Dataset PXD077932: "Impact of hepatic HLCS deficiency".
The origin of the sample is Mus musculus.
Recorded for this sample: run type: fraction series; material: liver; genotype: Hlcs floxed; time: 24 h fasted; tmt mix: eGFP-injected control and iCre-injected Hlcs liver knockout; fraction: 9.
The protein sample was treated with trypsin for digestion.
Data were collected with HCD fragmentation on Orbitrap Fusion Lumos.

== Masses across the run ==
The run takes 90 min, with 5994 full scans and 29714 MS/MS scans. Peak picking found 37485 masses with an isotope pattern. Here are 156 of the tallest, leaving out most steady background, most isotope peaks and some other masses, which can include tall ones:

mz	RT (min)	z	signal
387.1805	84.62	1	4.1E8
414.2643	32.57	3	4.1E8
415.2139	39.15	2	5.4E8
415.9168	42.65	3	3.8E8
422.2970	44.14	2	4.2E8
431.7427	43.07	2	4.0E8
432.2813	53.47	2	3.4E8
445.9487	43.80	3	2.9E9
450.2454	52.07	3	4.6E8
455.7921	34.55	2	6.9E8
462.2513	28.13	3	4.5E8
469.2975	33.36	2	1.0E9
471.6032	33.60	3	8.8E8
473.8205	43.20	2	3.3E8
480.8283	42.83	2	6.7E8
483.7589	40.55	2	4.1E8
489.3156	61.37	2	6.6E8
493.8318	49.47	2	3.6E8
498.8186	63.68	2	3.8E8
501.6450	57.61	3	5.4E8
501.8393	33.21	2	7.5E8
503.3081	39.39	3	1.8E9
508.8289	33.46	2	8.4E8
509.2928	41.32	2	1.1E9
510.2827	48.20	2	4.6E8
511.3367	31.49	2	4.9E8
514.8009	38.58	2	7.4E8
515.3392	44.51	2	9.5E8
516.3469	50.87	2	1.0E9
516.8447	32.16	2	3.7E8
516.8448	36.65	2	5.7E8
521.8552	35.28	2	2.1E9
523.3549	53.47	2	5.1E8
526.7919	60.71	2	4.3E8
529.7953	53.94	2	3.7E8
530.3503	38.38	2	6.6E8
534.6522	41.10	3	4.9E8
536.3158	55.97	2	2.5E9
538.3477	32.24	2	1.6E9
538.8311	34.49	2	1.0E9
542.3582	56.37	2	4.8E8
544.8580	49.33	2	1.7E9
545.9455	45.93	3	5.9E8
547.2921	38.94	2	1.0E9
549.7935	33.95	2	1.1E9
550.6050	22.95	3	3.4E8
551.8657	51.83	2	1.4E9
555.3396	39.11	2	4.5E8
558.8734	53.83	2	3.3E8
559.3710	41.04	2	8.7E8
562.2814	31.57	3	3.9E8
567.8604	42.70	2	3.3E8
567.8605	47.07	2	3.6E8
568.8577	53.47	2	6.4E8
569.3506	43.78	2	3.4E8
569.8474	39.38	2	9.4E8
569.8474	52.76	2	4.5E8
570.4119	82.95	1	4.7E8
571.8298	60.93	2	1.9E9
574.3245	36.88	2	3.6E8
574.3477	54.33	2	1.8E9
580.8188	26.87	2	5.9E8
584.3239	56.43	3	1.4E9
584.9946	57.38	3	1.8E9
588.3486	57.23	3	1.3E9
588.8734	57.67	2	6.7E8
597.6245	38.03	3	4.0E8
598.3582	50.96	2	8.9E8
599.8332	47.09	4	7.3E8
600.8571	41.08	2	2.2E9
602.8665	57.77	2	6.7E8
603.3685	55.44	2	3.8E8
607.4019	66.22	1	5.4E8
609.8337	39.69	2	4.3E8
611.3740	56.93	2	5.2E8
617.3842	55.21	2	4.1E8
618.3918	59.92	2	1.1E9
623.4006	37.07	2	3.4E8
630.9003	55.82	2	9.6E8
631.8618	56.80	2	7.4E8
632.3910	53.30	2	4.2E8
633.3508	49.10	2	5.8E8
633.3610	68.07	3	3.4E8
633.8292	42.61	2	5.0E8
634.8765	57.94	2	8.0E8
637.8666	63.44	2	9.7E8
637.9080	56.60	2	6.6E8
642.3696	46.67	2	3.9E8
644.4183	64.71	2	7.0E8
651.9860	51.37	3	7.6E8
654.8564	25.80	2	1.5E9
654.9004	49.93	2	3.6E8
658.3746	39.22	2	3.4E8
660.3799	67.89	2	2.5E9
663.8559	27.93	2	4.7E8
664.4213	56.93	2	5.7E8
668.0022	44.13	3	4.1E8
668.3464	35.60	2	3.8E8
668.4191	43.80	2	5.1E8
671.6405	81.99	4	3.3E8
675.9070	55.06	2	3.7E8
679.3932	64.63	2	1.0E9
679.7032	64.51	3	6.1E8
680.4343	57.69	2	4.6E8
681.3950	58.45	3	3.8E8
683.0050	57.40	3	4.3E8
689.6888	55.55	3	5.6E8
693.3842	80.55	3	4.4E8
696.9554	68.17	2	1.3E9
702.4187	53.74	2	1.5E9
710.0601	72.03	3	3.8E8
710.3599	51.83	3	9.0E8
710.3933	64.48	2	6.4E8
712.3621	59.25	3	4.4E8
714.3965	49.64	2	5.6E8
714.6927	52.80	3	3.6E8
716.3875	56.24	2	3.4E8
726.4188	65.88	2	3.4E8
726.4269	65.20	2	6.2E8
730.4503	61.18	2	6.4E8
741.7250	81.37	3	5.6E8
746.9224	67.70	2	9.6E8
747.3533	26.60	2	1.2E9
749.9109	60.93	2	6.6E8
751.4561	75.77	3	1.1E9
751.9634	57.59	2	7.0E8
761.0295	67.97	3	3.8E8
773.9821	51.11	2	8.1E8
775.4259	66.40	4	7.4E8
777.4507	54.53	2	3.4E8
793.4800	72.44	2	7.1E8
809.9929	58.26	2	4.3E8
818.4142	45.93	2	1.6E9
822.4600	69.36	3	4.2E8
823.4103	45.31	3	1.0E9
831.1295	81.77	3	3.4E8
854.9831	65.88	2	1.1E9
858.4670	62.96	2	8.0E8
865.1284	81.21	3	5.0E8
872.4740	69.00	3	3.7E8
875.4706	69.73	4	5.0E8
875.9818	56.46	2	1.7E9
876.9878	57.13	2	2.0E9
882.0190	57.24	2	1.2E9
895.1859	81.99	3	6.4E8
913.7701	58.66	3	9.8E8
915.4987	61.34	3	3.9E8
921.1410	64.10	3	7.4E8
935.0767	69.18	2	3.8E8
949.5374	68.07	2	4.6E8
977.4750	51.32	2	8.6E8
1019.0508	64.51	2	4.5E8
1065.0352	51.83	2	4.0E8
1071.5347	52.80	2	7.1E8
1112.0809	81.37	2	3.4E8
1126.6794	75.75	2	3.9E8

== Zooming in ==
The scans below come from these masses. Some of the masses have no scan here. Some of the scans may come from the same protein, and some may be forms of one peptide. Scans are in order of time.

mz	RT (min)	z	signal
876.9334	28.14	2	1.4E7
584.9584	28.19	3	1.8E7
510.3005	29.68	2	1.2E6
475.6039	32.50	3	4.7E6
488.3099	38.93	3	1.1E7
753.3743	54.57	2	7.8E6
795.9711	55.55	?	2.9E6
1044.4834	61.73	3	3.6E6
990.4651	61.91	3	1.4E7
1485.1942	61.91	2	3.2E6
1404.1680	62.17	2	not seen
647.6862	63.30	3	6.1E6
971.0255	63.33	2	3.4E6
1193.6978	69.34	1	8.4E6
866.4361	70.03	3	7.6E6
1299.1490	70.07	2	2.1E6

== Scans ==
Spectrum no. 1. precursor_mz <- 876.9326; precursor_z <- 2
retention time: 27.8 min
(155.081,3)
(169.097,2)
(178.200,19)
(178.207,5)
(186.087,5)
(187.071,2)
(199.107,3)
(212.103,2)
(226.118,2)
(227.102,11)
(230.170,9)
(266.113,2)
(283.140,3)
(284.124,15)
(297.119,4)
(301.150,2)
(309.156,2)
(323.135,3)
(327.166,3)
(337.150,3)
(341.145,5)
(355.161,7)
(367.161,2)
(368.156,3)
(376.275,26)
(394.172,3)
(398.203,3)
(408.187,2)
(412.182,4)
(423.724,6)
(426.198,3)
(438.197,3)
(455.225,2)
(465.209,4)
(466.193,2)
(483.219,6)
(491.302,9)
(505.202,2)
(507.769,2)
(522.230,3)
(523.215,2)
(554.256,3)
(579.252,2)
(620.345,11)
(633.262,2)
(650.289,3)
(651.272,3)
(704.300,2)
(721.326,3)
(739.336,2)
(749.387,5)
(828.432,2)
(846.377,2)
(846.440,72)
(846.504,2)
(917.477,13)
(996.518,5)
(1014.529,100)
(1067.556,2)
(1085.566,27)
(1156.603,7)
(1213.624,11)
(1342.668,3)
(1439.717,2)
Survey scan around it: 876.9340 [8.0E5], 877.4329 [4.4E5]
Annotated peaks:
376.275  y1
491.302  y2
620.345  y3
749.387  y4
846.440  y5
917.477  y6
1014.529  y7
1085.566  y8
1156.603  y9
1213.624  y10
1342.668  y11
1439.717  y12
186.087  b2
739.336  b9
828.432  y5-H2O
996.518  y7-H2O
1067.556  y8-H2O
297.119  b4-NH3
394.172  b5-NH3
522.230  b6-H2O
523.215  b6-NH3
579.252  b7-H2O
650.289  b8-H2O
651.272  b8-NH3
721.326  b9-H2O
155.081  int GP
169.097  int AP
187.071  int EG
199.107  int PE-CO
226.118  int AGP
227.102  int PE
266.113  int GPE-H2O
284.124  int GPE
341.145  int GPEG
355.161  int AGPE
426.198  int PEGAA
230.170  cleaved tag
Hits:
1. GQAGPEGAAPAPEEDK(+229.16) | very high
Source protein: Hypoxia up-regulated protein 1 (Hyou1, Q9JKR6)

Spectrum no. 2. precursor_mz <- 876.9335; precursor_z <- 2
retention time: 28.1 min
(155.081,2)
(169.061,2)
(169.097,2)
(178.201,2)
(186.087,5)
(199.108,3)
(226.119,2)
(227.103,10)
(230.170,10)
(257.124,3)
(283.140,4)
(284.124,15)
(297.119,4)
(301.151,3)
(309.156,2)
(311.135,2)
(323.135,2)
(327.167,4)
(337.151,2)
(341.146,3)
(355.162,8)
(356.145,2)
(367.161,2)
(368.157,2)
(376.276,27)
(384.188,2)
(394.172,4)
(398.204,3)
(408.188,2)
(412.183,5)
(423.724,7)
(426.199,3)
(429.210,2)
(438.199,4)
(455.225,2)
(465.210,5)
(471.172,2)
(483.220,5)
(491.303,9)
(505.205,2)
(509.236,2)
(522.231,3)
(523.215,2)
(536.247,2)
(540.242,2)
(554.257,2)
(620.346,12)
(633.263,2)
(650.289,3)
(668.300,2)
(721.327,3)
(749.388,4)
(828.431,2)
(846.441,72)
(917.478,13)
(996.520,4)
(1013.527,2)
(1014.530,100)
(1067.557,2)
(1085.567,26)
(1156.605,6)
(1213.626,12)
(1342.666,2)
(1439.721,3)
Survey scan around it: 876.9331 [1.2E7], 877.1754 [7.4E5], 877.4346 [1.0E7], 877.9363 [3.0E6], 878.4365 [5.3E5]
Same precursor as scan 1 and at about the same time. Recurring here: that scan's y5, y6, y7, y8, y9, y10, y11 and y12.
Annotated peaks:
376.276  y1
491.303  y2
620.346  y3
749.388  y4
846.441  y5
917.478  y6
1014.530  y7
1085.567  y8
1156.605  y9
1213.626  y10
1342.666  y11
1439.721  y12
186.087  b2
257.124  b3
540.242  b6
668.300  b8
828.431  y5-H2O
996.520  y7-H2O
1067.557  y8-H2O
169.061  b2-NH3
297.119  b4-NH3
394.172  b5-NH3
522.231  b6-H2O
523.215  b6-NH3
650.289  b8-H2O
721.327  b9-H2O
155.081  int GP
169.097  int AP
199.108  int PE-CO
226.119  int AGP
227.103  int PE
284.124  int GPE
341.146  int GPEG
355.162  int AGPE
356.145  int PEE
426.199  int PEGAA
471.172  int PEED
230.170  cleaved tag
Hits:
1. GQAGPEGAAPAPEEDK(+229.16) | very high
Source protein: Hypoxia up-regulated protein 1 (Hyou1, Q9JKR6)

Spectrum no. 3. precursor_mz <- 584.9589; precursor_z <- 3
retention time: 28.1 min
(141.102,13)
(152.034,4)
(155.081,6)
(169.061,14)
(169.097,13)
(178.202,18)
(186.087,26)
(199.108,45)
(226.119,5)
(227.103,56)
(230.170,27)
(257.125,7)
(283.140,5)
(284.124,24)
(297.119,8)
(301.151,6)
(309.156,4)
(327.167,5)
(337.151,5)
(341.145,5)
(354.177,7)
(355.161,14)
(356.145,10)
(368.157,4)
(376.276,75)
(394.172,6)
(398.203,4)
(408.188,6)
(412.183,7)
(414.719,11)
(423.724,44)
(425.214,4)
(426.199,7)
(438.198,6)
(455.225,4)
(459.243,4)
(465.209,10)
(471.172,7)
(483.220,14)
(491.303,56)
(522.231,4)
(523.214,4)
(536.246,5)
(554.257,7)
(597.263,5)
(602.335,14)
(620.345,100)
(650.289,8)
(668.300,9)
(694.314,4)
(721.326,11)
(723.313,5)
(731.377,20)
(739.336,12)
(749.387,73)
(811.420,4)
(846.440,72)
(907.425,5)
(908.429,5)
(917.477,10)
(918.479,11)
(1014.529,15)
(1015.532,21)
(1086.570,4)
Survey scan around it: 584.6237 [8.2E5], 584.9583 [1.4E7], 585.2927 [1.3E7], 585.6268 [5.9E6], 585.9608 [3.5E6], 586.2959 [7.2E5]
The same neutral mass as scan 2, in a different charge state and at about the same time. Shared peaks include that scan's b8, y1, y2, y3, y4, y5, y6 and y7.
Annotated peaks:
376.276  y1
491.303  y2
620.345  y3
749.387  y4
846.440  y5
423.724  y5++
917.477  y6
459.243  y6++
1014.529  y7
186.087  b2
257.125  b3
597.263  b7
668.300  b8
739.336  b9
907.425  b11
602.335  y3-H2O
731.377  y4-H2O
414.719  y5-H2O++
169.061  b2-NH3
297.119  b4-NH3
394.172  b5-NH3
522.231  b6-H2O
523.214  b6-NH3
650.289  b8-H2O
721.326  b9-H2O
141.102  int AP-CO
155.081  int GP
169.097  int AP
199.108  int PE-CO
226.119  int AGP
227.103  int PE
284.124  int GPE
341.145  int GPEG
354.177  int QAGP
355.161  int AGPE
356.145  int PEE
426.199  int PEGAA
471.172  int PEED
230.170  cleaved tag
908.429  b11 M+1
918.479  y6 M+1
Hits:
1. GQAGPEGAAPAPEEDK(+229.16) | very high
Source protein: Hypoxia up-regulated protein 1 (Hyou1, Q9JKR6)

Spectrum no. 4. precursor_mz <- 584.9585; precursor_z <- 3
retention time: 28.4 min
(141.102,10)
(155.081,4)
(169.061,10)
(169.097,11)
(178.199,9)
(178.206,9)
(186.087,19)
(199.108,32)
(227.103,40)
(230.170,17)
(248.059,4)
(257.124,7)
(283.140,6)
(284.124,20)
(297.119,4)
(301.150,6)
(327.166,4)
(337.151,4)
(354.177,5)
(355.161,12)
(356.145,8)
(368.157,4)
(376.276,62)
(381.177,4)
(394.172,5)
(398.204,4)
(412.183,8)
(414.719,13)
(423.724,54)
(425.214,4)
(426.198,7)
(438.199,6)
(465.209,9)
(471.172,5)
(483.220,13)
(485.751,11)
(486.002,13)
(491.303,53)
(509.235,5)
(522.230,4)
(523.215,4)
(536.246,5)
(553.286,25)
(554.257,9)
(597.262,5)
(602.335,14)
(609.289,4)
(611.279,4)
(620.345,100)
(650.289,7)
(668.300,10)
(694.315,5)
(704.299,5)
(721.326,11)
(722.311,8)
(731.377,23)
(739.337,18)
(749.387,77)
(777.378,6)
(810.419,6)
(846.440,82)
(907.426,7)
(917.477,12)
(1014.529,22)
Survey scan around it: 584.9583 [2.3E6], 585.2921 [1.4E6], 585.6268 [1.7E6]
The same precursor as scan 3 and at about the same time. Shared peaks include that scan's y1, y2, y3, y4, y5, y5++, y6 and y7.
Annotated peaks:
376.276  y1
491.303  y2
620.345  y3
749.387  y4
846.440  y5
423.724  y5++
917.477  y6
1014.529  y7
186.087  b2
257.124  b3
597.262  b7
668.300  b8
739.337  b9
907.426  b11
602.335  y3-H2O
731.377  y4-H2O
414.719  y5-H2O++
169.061  b2-NH3
297.119  b4-NH3
394.172  b5-NH3
522.230  b6-H2O
523.215  b6-NH3
650.289  b8-H2O
721.326  b9-H2O
722.311  b9-NH3
141.102  int AP-CO
155.081  int GP
169.097  int AP
199.108  int PE-CO
227.103  int PE
284.124  int GPE
354.177  int QAGP
355.161  int AGPE
356.145  int PEE
426.198  int PEGAA
471.172  int PEED
230.170  cleaved tag
Hits:
1. GQAGPEGAAPAPEEDK(+229.16) | very high
Source protein: Hypoxia up-regulated protein 1 (Hyou1, Q9JKR6)

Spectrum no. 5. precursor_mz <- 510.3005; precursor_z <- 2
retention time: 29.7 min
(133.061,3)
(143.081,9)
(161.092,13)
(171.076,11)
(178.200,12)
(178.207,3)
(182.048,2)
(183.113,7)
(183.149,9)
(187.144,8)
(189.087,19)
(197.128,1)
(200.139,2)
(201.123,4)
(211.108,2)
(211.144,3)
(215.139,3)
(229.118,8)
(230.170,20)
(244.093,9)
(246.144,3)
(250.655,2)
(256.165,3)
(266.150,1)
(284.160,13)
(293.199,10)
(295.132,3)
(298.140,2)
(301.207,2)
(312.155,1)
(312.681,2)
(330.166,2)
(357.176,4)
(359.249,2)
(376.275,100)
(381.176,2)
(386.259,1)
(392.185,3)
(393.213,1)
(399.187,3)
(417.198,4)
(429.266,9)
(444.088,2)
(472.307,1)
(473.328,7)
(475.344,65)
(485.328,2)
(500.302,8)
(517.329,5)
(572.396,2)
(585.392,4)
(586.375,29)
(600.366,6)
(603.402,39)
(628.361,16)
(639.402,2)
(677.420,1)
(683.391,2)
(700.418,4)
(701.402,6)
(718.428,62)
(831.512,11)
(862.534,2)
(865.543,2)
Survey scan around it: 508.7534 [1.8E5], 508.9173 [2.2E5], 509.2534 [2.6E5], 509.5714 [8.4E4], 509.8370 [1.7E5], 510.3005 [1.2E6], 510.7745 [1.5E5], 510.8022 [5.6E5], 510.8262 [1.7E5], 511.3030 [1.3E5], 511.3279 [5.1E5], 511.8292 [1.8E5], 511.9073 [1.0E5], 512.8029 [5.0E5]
Annotated peaks:
376.275  y1
475.344  y2
603.402  y3
718.428  y4
831.512  y5
189.087  b2
417.198  b4
359.249  y1-NH3
585.392  y3-H2O
586.375  y3-NH3
700.418  y4-H2O
701.402  y4-NH3
171.076  b2-H2O
284.160  b3-H2O
399.187  b4-H2O
161.092  a2
187.144  int TL-CO
197.128  int TL-H2O
201.123  int LD-CO
215.139  int TL
229.118  int LD
244.093  int DQ
312.155  int TLD-H2O
330.166  int TLD
357.176  int LDQ
230.170  cleaved tag
Hits:
1. STLDQVK(+229.16) | very high
Source protein: Zinc finger matrin-type protein 2 (Zmat2, Q9CPW7)

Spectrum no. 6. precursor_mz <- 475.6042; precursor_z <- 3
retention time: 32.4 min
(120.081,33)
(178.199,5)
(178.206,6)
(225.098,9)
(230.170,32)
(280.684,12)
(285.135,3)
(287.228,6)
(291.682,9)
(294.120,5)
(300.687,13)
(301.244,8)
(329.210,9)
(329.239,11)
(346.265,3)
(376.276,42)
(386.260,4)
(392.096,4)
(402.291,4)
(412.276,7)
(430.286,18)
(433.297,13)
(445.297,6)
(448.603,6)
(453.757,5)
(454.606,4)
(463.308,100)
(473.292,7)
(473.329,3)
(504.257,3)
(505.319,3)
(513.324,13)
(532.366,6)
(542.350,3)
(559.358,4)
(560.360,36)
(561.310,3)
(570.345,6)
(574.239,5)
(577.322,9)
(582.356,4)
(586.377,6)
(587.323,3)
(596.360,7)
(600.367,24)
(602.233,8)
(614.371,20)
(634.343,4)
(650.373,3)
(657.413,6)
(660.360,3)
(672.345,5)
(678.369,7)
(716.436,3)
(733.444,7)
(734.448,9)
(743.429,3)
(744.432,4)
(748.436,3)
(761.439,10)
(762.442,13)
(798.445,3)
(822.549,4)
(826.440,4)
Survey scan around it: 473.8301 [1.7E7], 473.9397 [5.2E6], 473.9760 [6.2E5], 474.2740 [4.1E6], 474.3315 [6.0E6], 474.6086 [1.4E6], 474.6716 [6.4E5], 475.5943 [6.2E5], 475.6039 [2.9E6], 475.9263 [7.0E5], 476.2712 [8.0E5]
Annotated peaks:
376.276  y1
463.308  y2
600.367  y3
300.687  y3++
329.239  b1
430.286  b2
577.322  b3
678.369  b4
445.297  y2-H2O
582.356  y3-H2O
291.682  y3-H2O++
412.276  b2-H2O
513.324  b3-CH4SO
614.371  b4-CH4SO
660.360  b4-H2O
761.439  b5-CH4SO
301.244  a1
402.291  a2
650.373  a4
225.098  int HS
285.135  int FH
120.081  imm(F)
230.170  cleaved tag
Hits:
1. (+229.16)-VTM(+15.99)TFHSK(+229.16) | very high
Source protein: Cysteine dioxygenase type 1 (Cdo1, P60334)

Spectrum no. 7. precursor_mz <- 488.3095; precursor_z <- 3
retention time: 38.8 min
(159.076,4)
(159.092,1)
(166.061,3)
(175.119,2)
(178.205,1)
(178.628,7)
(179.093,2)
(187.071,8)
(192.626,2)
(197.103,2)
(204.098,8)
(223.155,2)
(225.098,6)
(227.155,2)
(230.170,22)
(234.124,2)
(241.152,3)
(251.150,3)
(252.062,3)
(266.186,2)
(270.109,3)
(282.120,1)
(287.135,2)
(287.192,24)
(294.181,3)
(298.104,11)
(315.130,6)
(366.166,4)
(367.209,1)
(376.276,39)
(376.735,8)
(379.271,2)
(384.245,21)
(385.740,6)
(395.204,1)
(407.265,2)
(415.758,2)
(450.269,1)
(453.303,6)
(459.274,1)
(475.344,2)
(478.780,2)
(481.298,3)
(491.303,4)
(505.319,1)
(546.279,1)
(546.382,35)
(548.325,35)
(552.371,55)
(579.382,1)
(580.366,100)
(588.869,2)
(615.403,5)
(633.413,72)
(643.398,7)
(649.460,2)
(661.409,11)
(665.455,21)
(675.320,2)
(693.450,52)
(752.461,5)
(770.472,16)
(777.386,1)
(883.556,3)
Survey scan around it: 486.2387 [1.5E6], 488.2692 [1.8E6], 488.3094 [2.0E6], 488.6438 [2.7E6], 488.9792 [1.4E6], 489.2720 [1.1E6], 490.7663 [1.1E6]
Annotated peaks:
376.276  y1
546.382  y3
633.413  y4
770.472  y5
385.740  y5++
883.556  y6
588.869  y9++
287.192  b1
384.245  b2
481.298  b3
580.366  b4
693.450  b5
415.758  b6++
459.274  b7++
615.403  y4-H2O
752.461  y5-H2O
376.735  y5-H2O++
450.269  b7-H2O++
478.780  b8-H2O++
453.303  a3
552.371  a4
665.455  a5
197.103  int HS-CO
223.155  int IH-CO
225.098  int HS
251.150  int IH
282.120  int HSG
294.181  int PPV
395.204  int IHSG
407.265  int PPVI
230.170  cleaved tag
Hits:
1. (+229.16)-GPPVIHSGIK(+229.16) | very high
Source protein: Uricase (Uox, P25688)

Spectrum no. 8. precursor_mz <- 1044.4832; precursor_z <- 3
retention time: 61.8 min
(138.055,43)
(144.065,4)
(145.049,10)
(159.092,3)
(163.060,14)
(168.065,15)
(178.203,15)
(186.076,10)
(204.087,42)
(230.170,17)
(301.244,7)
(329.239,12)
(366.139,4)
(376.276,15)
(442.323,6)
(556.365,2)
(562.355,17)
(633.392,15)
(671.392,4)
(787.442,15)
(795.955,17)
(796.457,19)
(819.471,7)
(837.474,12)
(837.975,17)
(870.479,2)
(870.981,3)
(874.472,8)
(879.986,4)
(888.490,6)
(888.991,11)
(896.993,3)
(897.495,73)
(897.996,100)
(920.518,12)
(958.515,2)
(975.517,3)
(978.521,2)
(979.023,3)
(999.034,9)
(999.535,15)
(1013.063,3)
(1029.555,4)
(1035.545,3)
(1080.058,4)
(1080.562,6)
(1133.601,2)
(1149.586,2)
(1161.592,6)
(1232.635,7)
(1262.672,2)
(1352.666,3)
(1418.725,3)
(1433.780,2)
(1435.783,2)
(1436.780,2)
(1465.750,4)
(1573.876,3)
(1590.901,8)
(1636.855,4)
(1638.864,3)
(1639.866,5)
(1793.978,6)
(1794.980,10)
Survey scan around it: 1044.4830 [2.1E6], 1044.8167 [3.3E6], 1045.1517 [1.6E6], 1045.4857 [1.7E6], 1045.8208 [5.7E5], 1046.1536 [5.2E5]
Annotated peaks:
376.276  y1
562.355  y2
633.392  y3
819.471  y4
920.518  y5
1035.545  y6
1149.586  y7
1262.672  y8
329.239  b1
442.323  b2
556.365  b3
671.392  b4
958.515  b6
1029.555  b7
301.244  a1
138.055  ox HexNAc fragment
144.065  ox HexNAc fragment
168.065  ox HexNAc-2H2O
186.076  ox HexNAc-H2O
204.087  ox HexNAc
366.139  ox HexHexNAc
795.955  Y0++
897.495  Y1++
999.034  Y2++
1080.058  Y3++
1590.901  Y0
1793.978  Y1
159.092  imm(W)
230.170  cleaved tag
796.457  Y0++ M+1
897.996  Y1++ M+1
999.535  Y2++ M+1
1080.562  Y3++ M+1
1794.980  Y1 M+1
Hits:
1. (+229.16)-VIN(+1540.53)DTWAWK(+229.16) | high
Source protein: Hypoxia up-regulated protein 1 (Hyou1, Q9JKR6)

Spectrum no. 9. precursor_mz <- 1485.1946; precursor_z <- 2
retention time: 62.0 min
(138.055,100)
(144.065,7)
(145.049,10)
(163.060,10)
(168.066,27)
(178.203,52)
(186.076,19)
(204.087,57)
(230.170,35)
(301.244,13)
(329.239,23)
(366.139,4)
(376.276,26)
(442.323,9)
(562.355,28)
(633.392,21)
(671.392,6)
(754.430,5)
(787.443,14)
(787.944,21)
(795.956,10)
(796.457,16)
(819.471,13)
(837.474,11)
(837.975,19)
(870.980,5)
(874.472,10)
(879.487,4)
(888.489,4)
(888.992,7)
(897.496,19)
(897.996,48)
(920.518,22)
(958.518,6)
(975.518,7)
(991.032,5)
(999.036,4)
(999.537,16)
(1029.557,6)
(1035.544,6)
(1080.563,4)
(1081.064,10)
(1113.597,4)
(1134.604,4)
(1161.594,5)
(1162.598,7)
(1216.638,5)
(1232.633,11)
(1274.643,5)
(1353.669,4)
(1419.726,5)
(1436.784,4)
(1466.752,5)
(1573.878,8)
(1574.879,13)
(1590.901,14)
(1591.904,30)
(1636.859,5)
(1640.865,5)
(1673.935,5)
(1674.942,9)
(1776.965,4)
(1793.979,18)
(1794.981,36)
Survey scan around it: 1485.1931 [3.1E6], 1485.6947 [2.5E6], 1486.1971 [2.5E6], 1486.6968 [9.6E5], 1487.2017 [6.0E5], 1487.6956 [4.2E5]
Annotated peaks:
376.276  y1
562.355  y2
633.392  y3
819.471  y4
920.518  y5
1035.544  y6
329.239  b1
442.323  b2
671.392  b4
958.518  b6
1029.557  b7
754.430  b5-H2O
301.244  a1
138.055  ox HexNAc fragment
144.065  ox HexNAc fragment
168.066  ox HexNAc-2H2O
186.076  ox HexNAc-H2O
204.087  ox HexNAc
366.139  ox HexHexNAc
795.956  Y0++
897.496  Y1++
999.036  Y2++
1590.901  Y0
1793.979  Y1
230.170  cleaved tag
796.457  Y0++ M+1
1794.981  Y1 M+1
Hits:
1. (+229.16)-VIN(+1378.48)DTWAWK(+229.16) | high
Source protein: Hypoxia up-regulated protein 1 (Hyou1, Q9JKR6)

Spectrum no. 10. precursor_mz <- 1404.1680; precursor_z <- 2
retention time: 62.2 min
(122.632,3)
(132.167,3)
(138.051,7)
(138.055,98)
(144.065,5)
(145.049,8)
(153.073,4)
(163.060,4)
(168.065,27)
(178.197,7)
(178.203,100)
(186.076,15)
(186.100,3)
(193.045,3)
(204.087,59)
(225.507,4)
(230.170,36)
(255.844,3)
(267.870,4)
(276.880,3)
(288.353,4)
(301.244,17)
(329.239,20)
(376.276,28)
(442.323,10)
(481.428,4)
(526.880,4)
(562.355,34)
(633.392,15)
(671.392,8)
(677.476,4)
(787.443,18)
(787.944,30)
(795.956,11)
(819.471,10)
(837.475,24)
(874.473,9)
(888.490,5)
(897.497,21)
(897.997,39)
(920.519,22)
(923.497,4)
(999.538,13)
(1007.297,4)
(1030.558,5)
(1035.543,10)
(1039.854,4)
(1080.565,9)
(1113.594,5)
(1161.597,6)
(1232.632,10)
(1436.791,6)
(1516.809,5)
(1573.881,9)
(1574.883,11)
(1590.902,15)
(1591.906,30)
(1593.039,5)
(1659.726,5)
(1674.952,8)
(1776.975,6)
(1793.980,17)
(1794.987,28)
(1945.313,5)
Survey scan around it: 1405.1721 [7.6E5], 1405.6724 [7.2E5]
Annotated peaks:
376.276  y1
562.355  y2
633.392  y3
819.471  y4
920.519  y5
1035.543  y6
329.239  b1
442.323  b2
671.392  b4
301.244  a1
138.055  ox HexNAc fragment
144.065  ox HexNAc fragment
168.065  ox HexNAc-2H2O
186.076  ox HexNAc-H2O
204.087  ox HexNAc
795.956  Y0++
897.497  Y1++
1590.902  Y0
1793.980  Y1
230.170  cleaved tag
897.997  Y1++ M+1
1794.987  Y1 M+1
Hits:
1. (+229.16)-VIN(+1216.42)DTWAWK(+229.16) | high
Source protein: Hypoxia up-regulated protein 1 (Hyou1, Q9JKR6)

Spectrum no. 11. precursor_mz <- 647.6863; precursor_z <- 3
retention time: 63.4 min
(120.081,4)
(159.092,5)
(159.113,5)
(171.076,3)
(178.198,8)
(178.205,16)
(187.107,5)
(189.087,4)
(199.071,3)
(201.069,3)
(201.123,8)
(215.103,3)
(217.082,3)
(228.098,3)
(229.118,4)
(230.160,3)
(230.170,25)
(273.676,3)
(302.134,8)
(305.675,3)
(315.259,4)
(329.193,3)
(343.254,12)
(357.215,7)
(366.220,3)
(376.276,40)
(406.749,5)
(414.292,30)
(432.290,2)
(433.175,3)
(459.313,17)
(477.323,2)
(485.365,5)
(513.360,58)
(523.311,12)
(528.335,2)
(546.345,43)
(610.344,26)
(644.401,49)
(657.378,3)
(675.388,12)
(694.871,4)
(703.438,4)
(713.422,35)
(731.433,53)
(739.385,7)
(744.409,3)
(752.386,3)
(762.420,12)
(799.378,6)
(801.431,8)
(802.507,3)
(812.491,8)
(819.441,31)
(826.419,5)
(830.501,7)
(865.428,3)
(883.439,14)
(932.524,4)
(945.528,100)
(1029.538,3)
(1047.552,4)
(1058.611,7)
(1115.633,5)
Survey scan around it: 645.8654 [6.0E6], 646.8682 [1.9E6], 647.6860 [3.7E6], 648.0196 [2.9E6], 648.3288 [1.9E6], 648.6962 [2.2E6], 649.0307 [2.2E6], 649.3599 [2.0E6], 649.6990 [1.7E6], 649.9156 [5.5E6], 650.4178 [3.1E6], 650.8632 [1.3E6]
Annotated peaks:
376.276  y1
523.311  y2
610.344  y3
305.675  y3++
739.385  y4
826.419  y5
883.439  y6
343.254  b1
414.292  b2
513.360  b3
644.401  b4
731.433  b5
830.501  b6
945.528  b7
1058.611  b8
1115.633  b9
459.313  y2-CH4SO
546.345  y3-CH4SO
273.676  y3-CH4SO++
675.388  y4-CH4SO
762.420  y5-CH4SO
819.441  y6-CH4SO
865.428  y6-H2O
932.524  y7-CH4SO
1047.552  y8-CH4SO
713.422  b5-H2O
812.491  b6-H2O
315.259  a1
485.365  a3
703.438  a5
802.507  a6
159.113  int SV-CO
187.107  int SV
189.087  int SE-CO
199.071  int SE-H2O
201.123  int DL-CO
215.103  int VD
217.082  int SE
229.118  int DL
302.134  int SVD
433.175  int MSVD
230.170  cleaved tag
Hits:
1. (+229.16)-LAVMSVDLGSESM(+15.99)K(+229.16) | very high
Source protein: Hypoxia up-regulated protein 1 (Hyou1, Q9JKR6)

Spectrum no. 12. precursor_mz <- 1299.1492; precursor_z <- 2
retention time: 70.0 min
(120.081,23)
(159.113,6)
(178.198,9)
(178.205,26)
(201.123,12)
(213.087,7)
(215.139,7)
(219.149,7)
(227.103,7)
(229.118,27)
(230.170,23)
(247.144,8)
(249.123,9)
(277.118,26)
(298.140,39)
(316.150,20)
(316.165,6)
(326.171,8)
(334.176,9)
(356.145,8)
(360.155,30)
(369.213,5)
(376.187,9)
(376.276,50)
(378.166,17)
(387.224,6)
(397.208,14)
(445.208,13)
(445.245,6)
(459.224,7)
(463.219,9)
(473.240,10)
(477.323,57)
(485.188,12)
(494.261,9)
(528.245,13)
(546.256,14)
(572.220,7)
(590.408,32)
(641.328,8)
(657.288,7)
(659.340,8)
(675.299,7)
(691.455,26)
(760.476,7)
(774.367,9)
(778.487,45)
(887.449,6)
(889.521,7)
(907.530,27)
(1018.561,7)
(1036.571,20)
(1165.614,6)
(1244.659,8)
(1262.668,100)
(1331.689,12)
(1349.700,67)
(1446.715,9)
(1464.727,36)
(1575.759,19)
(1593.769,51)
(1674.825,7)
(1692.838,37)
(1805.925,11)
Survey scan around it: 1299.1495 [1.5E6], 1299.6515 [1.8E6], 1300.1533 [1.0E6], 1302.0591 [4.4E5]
Annotated peaks:
376.276  y1
477.323  y2
590.408  y3
691.455  y4
778.487  y5
907.530  y6
1036.571  y7
1165.614  y8
1262.668  y9
1349.700  y10
1464.727  y11
1593.769  y12
1692.838  y13
1805.925  y14
229.118  b2
316.150  b3
760.476  y5-H2O
889.521  y6-H2O
1018.561  y7-H2O
1244.659  y9-H2O
1331.689  y10-H2O
1446.715  y11-H2O
1575.759  y12-H2O
1674.825  y13-H2O
298.140  b3-H2O
397.208  b4-H2O
774.367  b7-H2O
887.449  b8-H2O
201.123  a2
215.139  int TL
219.149  int VF-CO
227.103  int PE
247.144  int VF
249.123  int FE-CO
277.118  int FE
316.165  int SVF-H2O
334.176  int SVF
356.145  int PEE
360.155  int FET-H2O
376.187  int VFE
378.166  int FET
463.219  int ESVF
485.188  int PEEE
572.220  int PEEES
120.081  imm(F)
230.170  cleaved tag
Hits:
1. VESVFETLVEDSPEEESTLTK(+229.16) | very high
Source protein: Hypoxia up-regulated protein 1 (Hyou1, Q9JKR6)

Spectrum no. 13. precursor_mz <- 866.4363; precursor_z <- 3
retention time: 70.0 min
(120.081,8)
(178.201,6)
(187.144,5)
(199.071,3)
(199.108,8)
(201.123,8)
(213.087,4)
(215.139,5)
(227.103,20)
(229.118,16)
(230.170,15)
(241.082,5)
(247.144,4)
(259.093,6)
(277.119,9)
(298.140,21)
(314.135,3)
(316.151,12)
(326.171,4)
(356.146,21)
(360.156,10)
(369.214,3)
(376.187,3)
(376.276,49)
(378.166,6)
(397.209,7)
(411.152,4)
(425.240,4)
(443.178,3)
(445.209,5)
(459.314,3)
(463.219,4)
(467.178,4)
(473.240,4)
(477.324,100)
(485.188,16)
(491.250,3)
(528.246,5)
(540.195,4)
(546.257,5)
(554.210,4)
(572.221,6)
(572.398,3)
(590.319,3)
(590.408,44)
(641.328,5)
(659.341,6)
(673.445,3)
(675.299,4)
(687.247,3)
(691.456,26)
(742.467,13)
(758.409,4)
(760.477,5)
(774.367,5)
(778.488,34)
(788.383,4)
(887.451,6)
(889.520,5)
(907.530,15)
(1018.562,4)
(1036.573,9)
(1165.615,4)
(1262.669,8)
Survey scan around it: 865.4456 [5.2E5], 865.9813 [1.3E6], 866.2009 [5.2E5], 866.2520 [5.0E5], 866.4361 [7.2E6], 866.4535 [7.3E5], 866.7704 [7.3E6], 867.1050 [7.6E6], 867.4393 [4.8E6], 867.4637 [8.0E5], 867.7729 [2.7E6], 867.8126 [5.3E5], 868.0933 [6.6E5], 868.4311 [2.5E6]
Same neutral mass as scan 12, in a different charge state and at about the same time. Recurring here: scan 12's y2, y3, y4, y5, y6, y7, y8 and y9.
Annotated peaks:
376.276  y1
477.324  y2
590.408  y3
691.456  y4
778.488  y5
907.530  y6
1036.573  y7
1165.615  y8
1262.669  y9
229.118  b2
316.151  b3
459.314  y2-H2O
572.398  y3-H2O
673.445  y4-H2O
760.477  y5-H2O
889.520  y6-H2O
1018.562  y7-H2O
788.383  y12-H2O++
298.140  b3-H2O
397.209  b4-H2O
774.367  b7-H2O
887.451  b8-H2O
201.123  a2
187.144  int TL-CO
199.108  int PE-CO
215.139  int TL
227.103  int PE
241.082  int EE-H2O
247.144  int VF
259.093  int EE
277.119  int FE
314.135  int SPE
356.146  int PEE
360.156  int FET-H2O
376.187  int VFE
378.166  int FET
443.178  int SPEE
463.219  int ESVF
485.188  int PEEE
491.250  int FETL
572.221  int PEEES
120.081  imm(F)
230.170  cleaved tag
Hits:
1. VESVFETLVEDSPEEESTLTK(+229.16) | very high
Source protein: Hypoxia up-regulated protein 1 (Hyou1, Q9JKR6)

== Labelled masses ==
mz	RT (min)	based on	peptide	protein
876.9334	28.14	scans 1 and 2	GQAGPEGAAPAPEEDK(+229.16)	Hyou1
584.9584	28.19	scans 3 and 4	GQAGPEGAAPAPEEDK(+229.16)	Hyou1
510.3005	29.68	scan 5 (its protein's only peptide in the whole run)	STLDQVK(+229.16)	Zmat2 (rests on one peptide)
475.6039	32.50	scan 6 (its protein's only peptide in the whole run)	(+229.16)-VTM(+15.99)TFHSK(+229.16)	Cdo1 (rests on one peptide)
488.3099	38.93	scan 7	(+229.16)-GPPVIHSGIK(+229.16)	Uox
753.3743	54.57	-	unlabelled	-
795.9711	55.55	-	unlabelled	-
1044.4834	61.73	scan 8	(+229.16)-VIN(+1540.53)DTWAWK(+229.16)	Hyou1
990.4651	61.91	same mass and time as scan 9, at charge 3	(+229.16)-VIN(+1378.48)DTWAWK(+229.16)	Hyou1
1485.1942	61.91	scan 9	(+229.16)-VIN(+1378.48)DTWAWK(+229.16)	Hyou1
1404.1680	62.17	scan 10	(+229.16)-VIN(+1216.42)DTWAWK(+229.16)	Hyou1
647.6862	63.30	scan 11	(+229.16)-LAVMSVDLGSESM(+15.99)K(+229.16)	Hyou1
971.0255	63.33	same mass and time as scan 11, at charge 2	(+229.16)-LAVMSVDLGSESM(+15.99)K(+229.16)	Hyou1
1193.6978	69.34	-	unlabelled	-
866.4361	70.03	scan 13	VESVFETLVEDSPEEESTLTK(+229.16)	Hyou1
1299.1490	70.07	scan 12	VESVFETLVEDSPEEESTLTK(+229.16)	Hyou1

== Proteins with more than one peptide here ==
- Scans 1, 2, 3, 4, 8, 9, 10, 11, 12 and 13: 4 peptides of Hypoxia up-regulated protein 1 (Hyou1, Q9JKR6). These scans cover residues 33-46, 556-576, 670-685 and 860-868 of its 999 residues.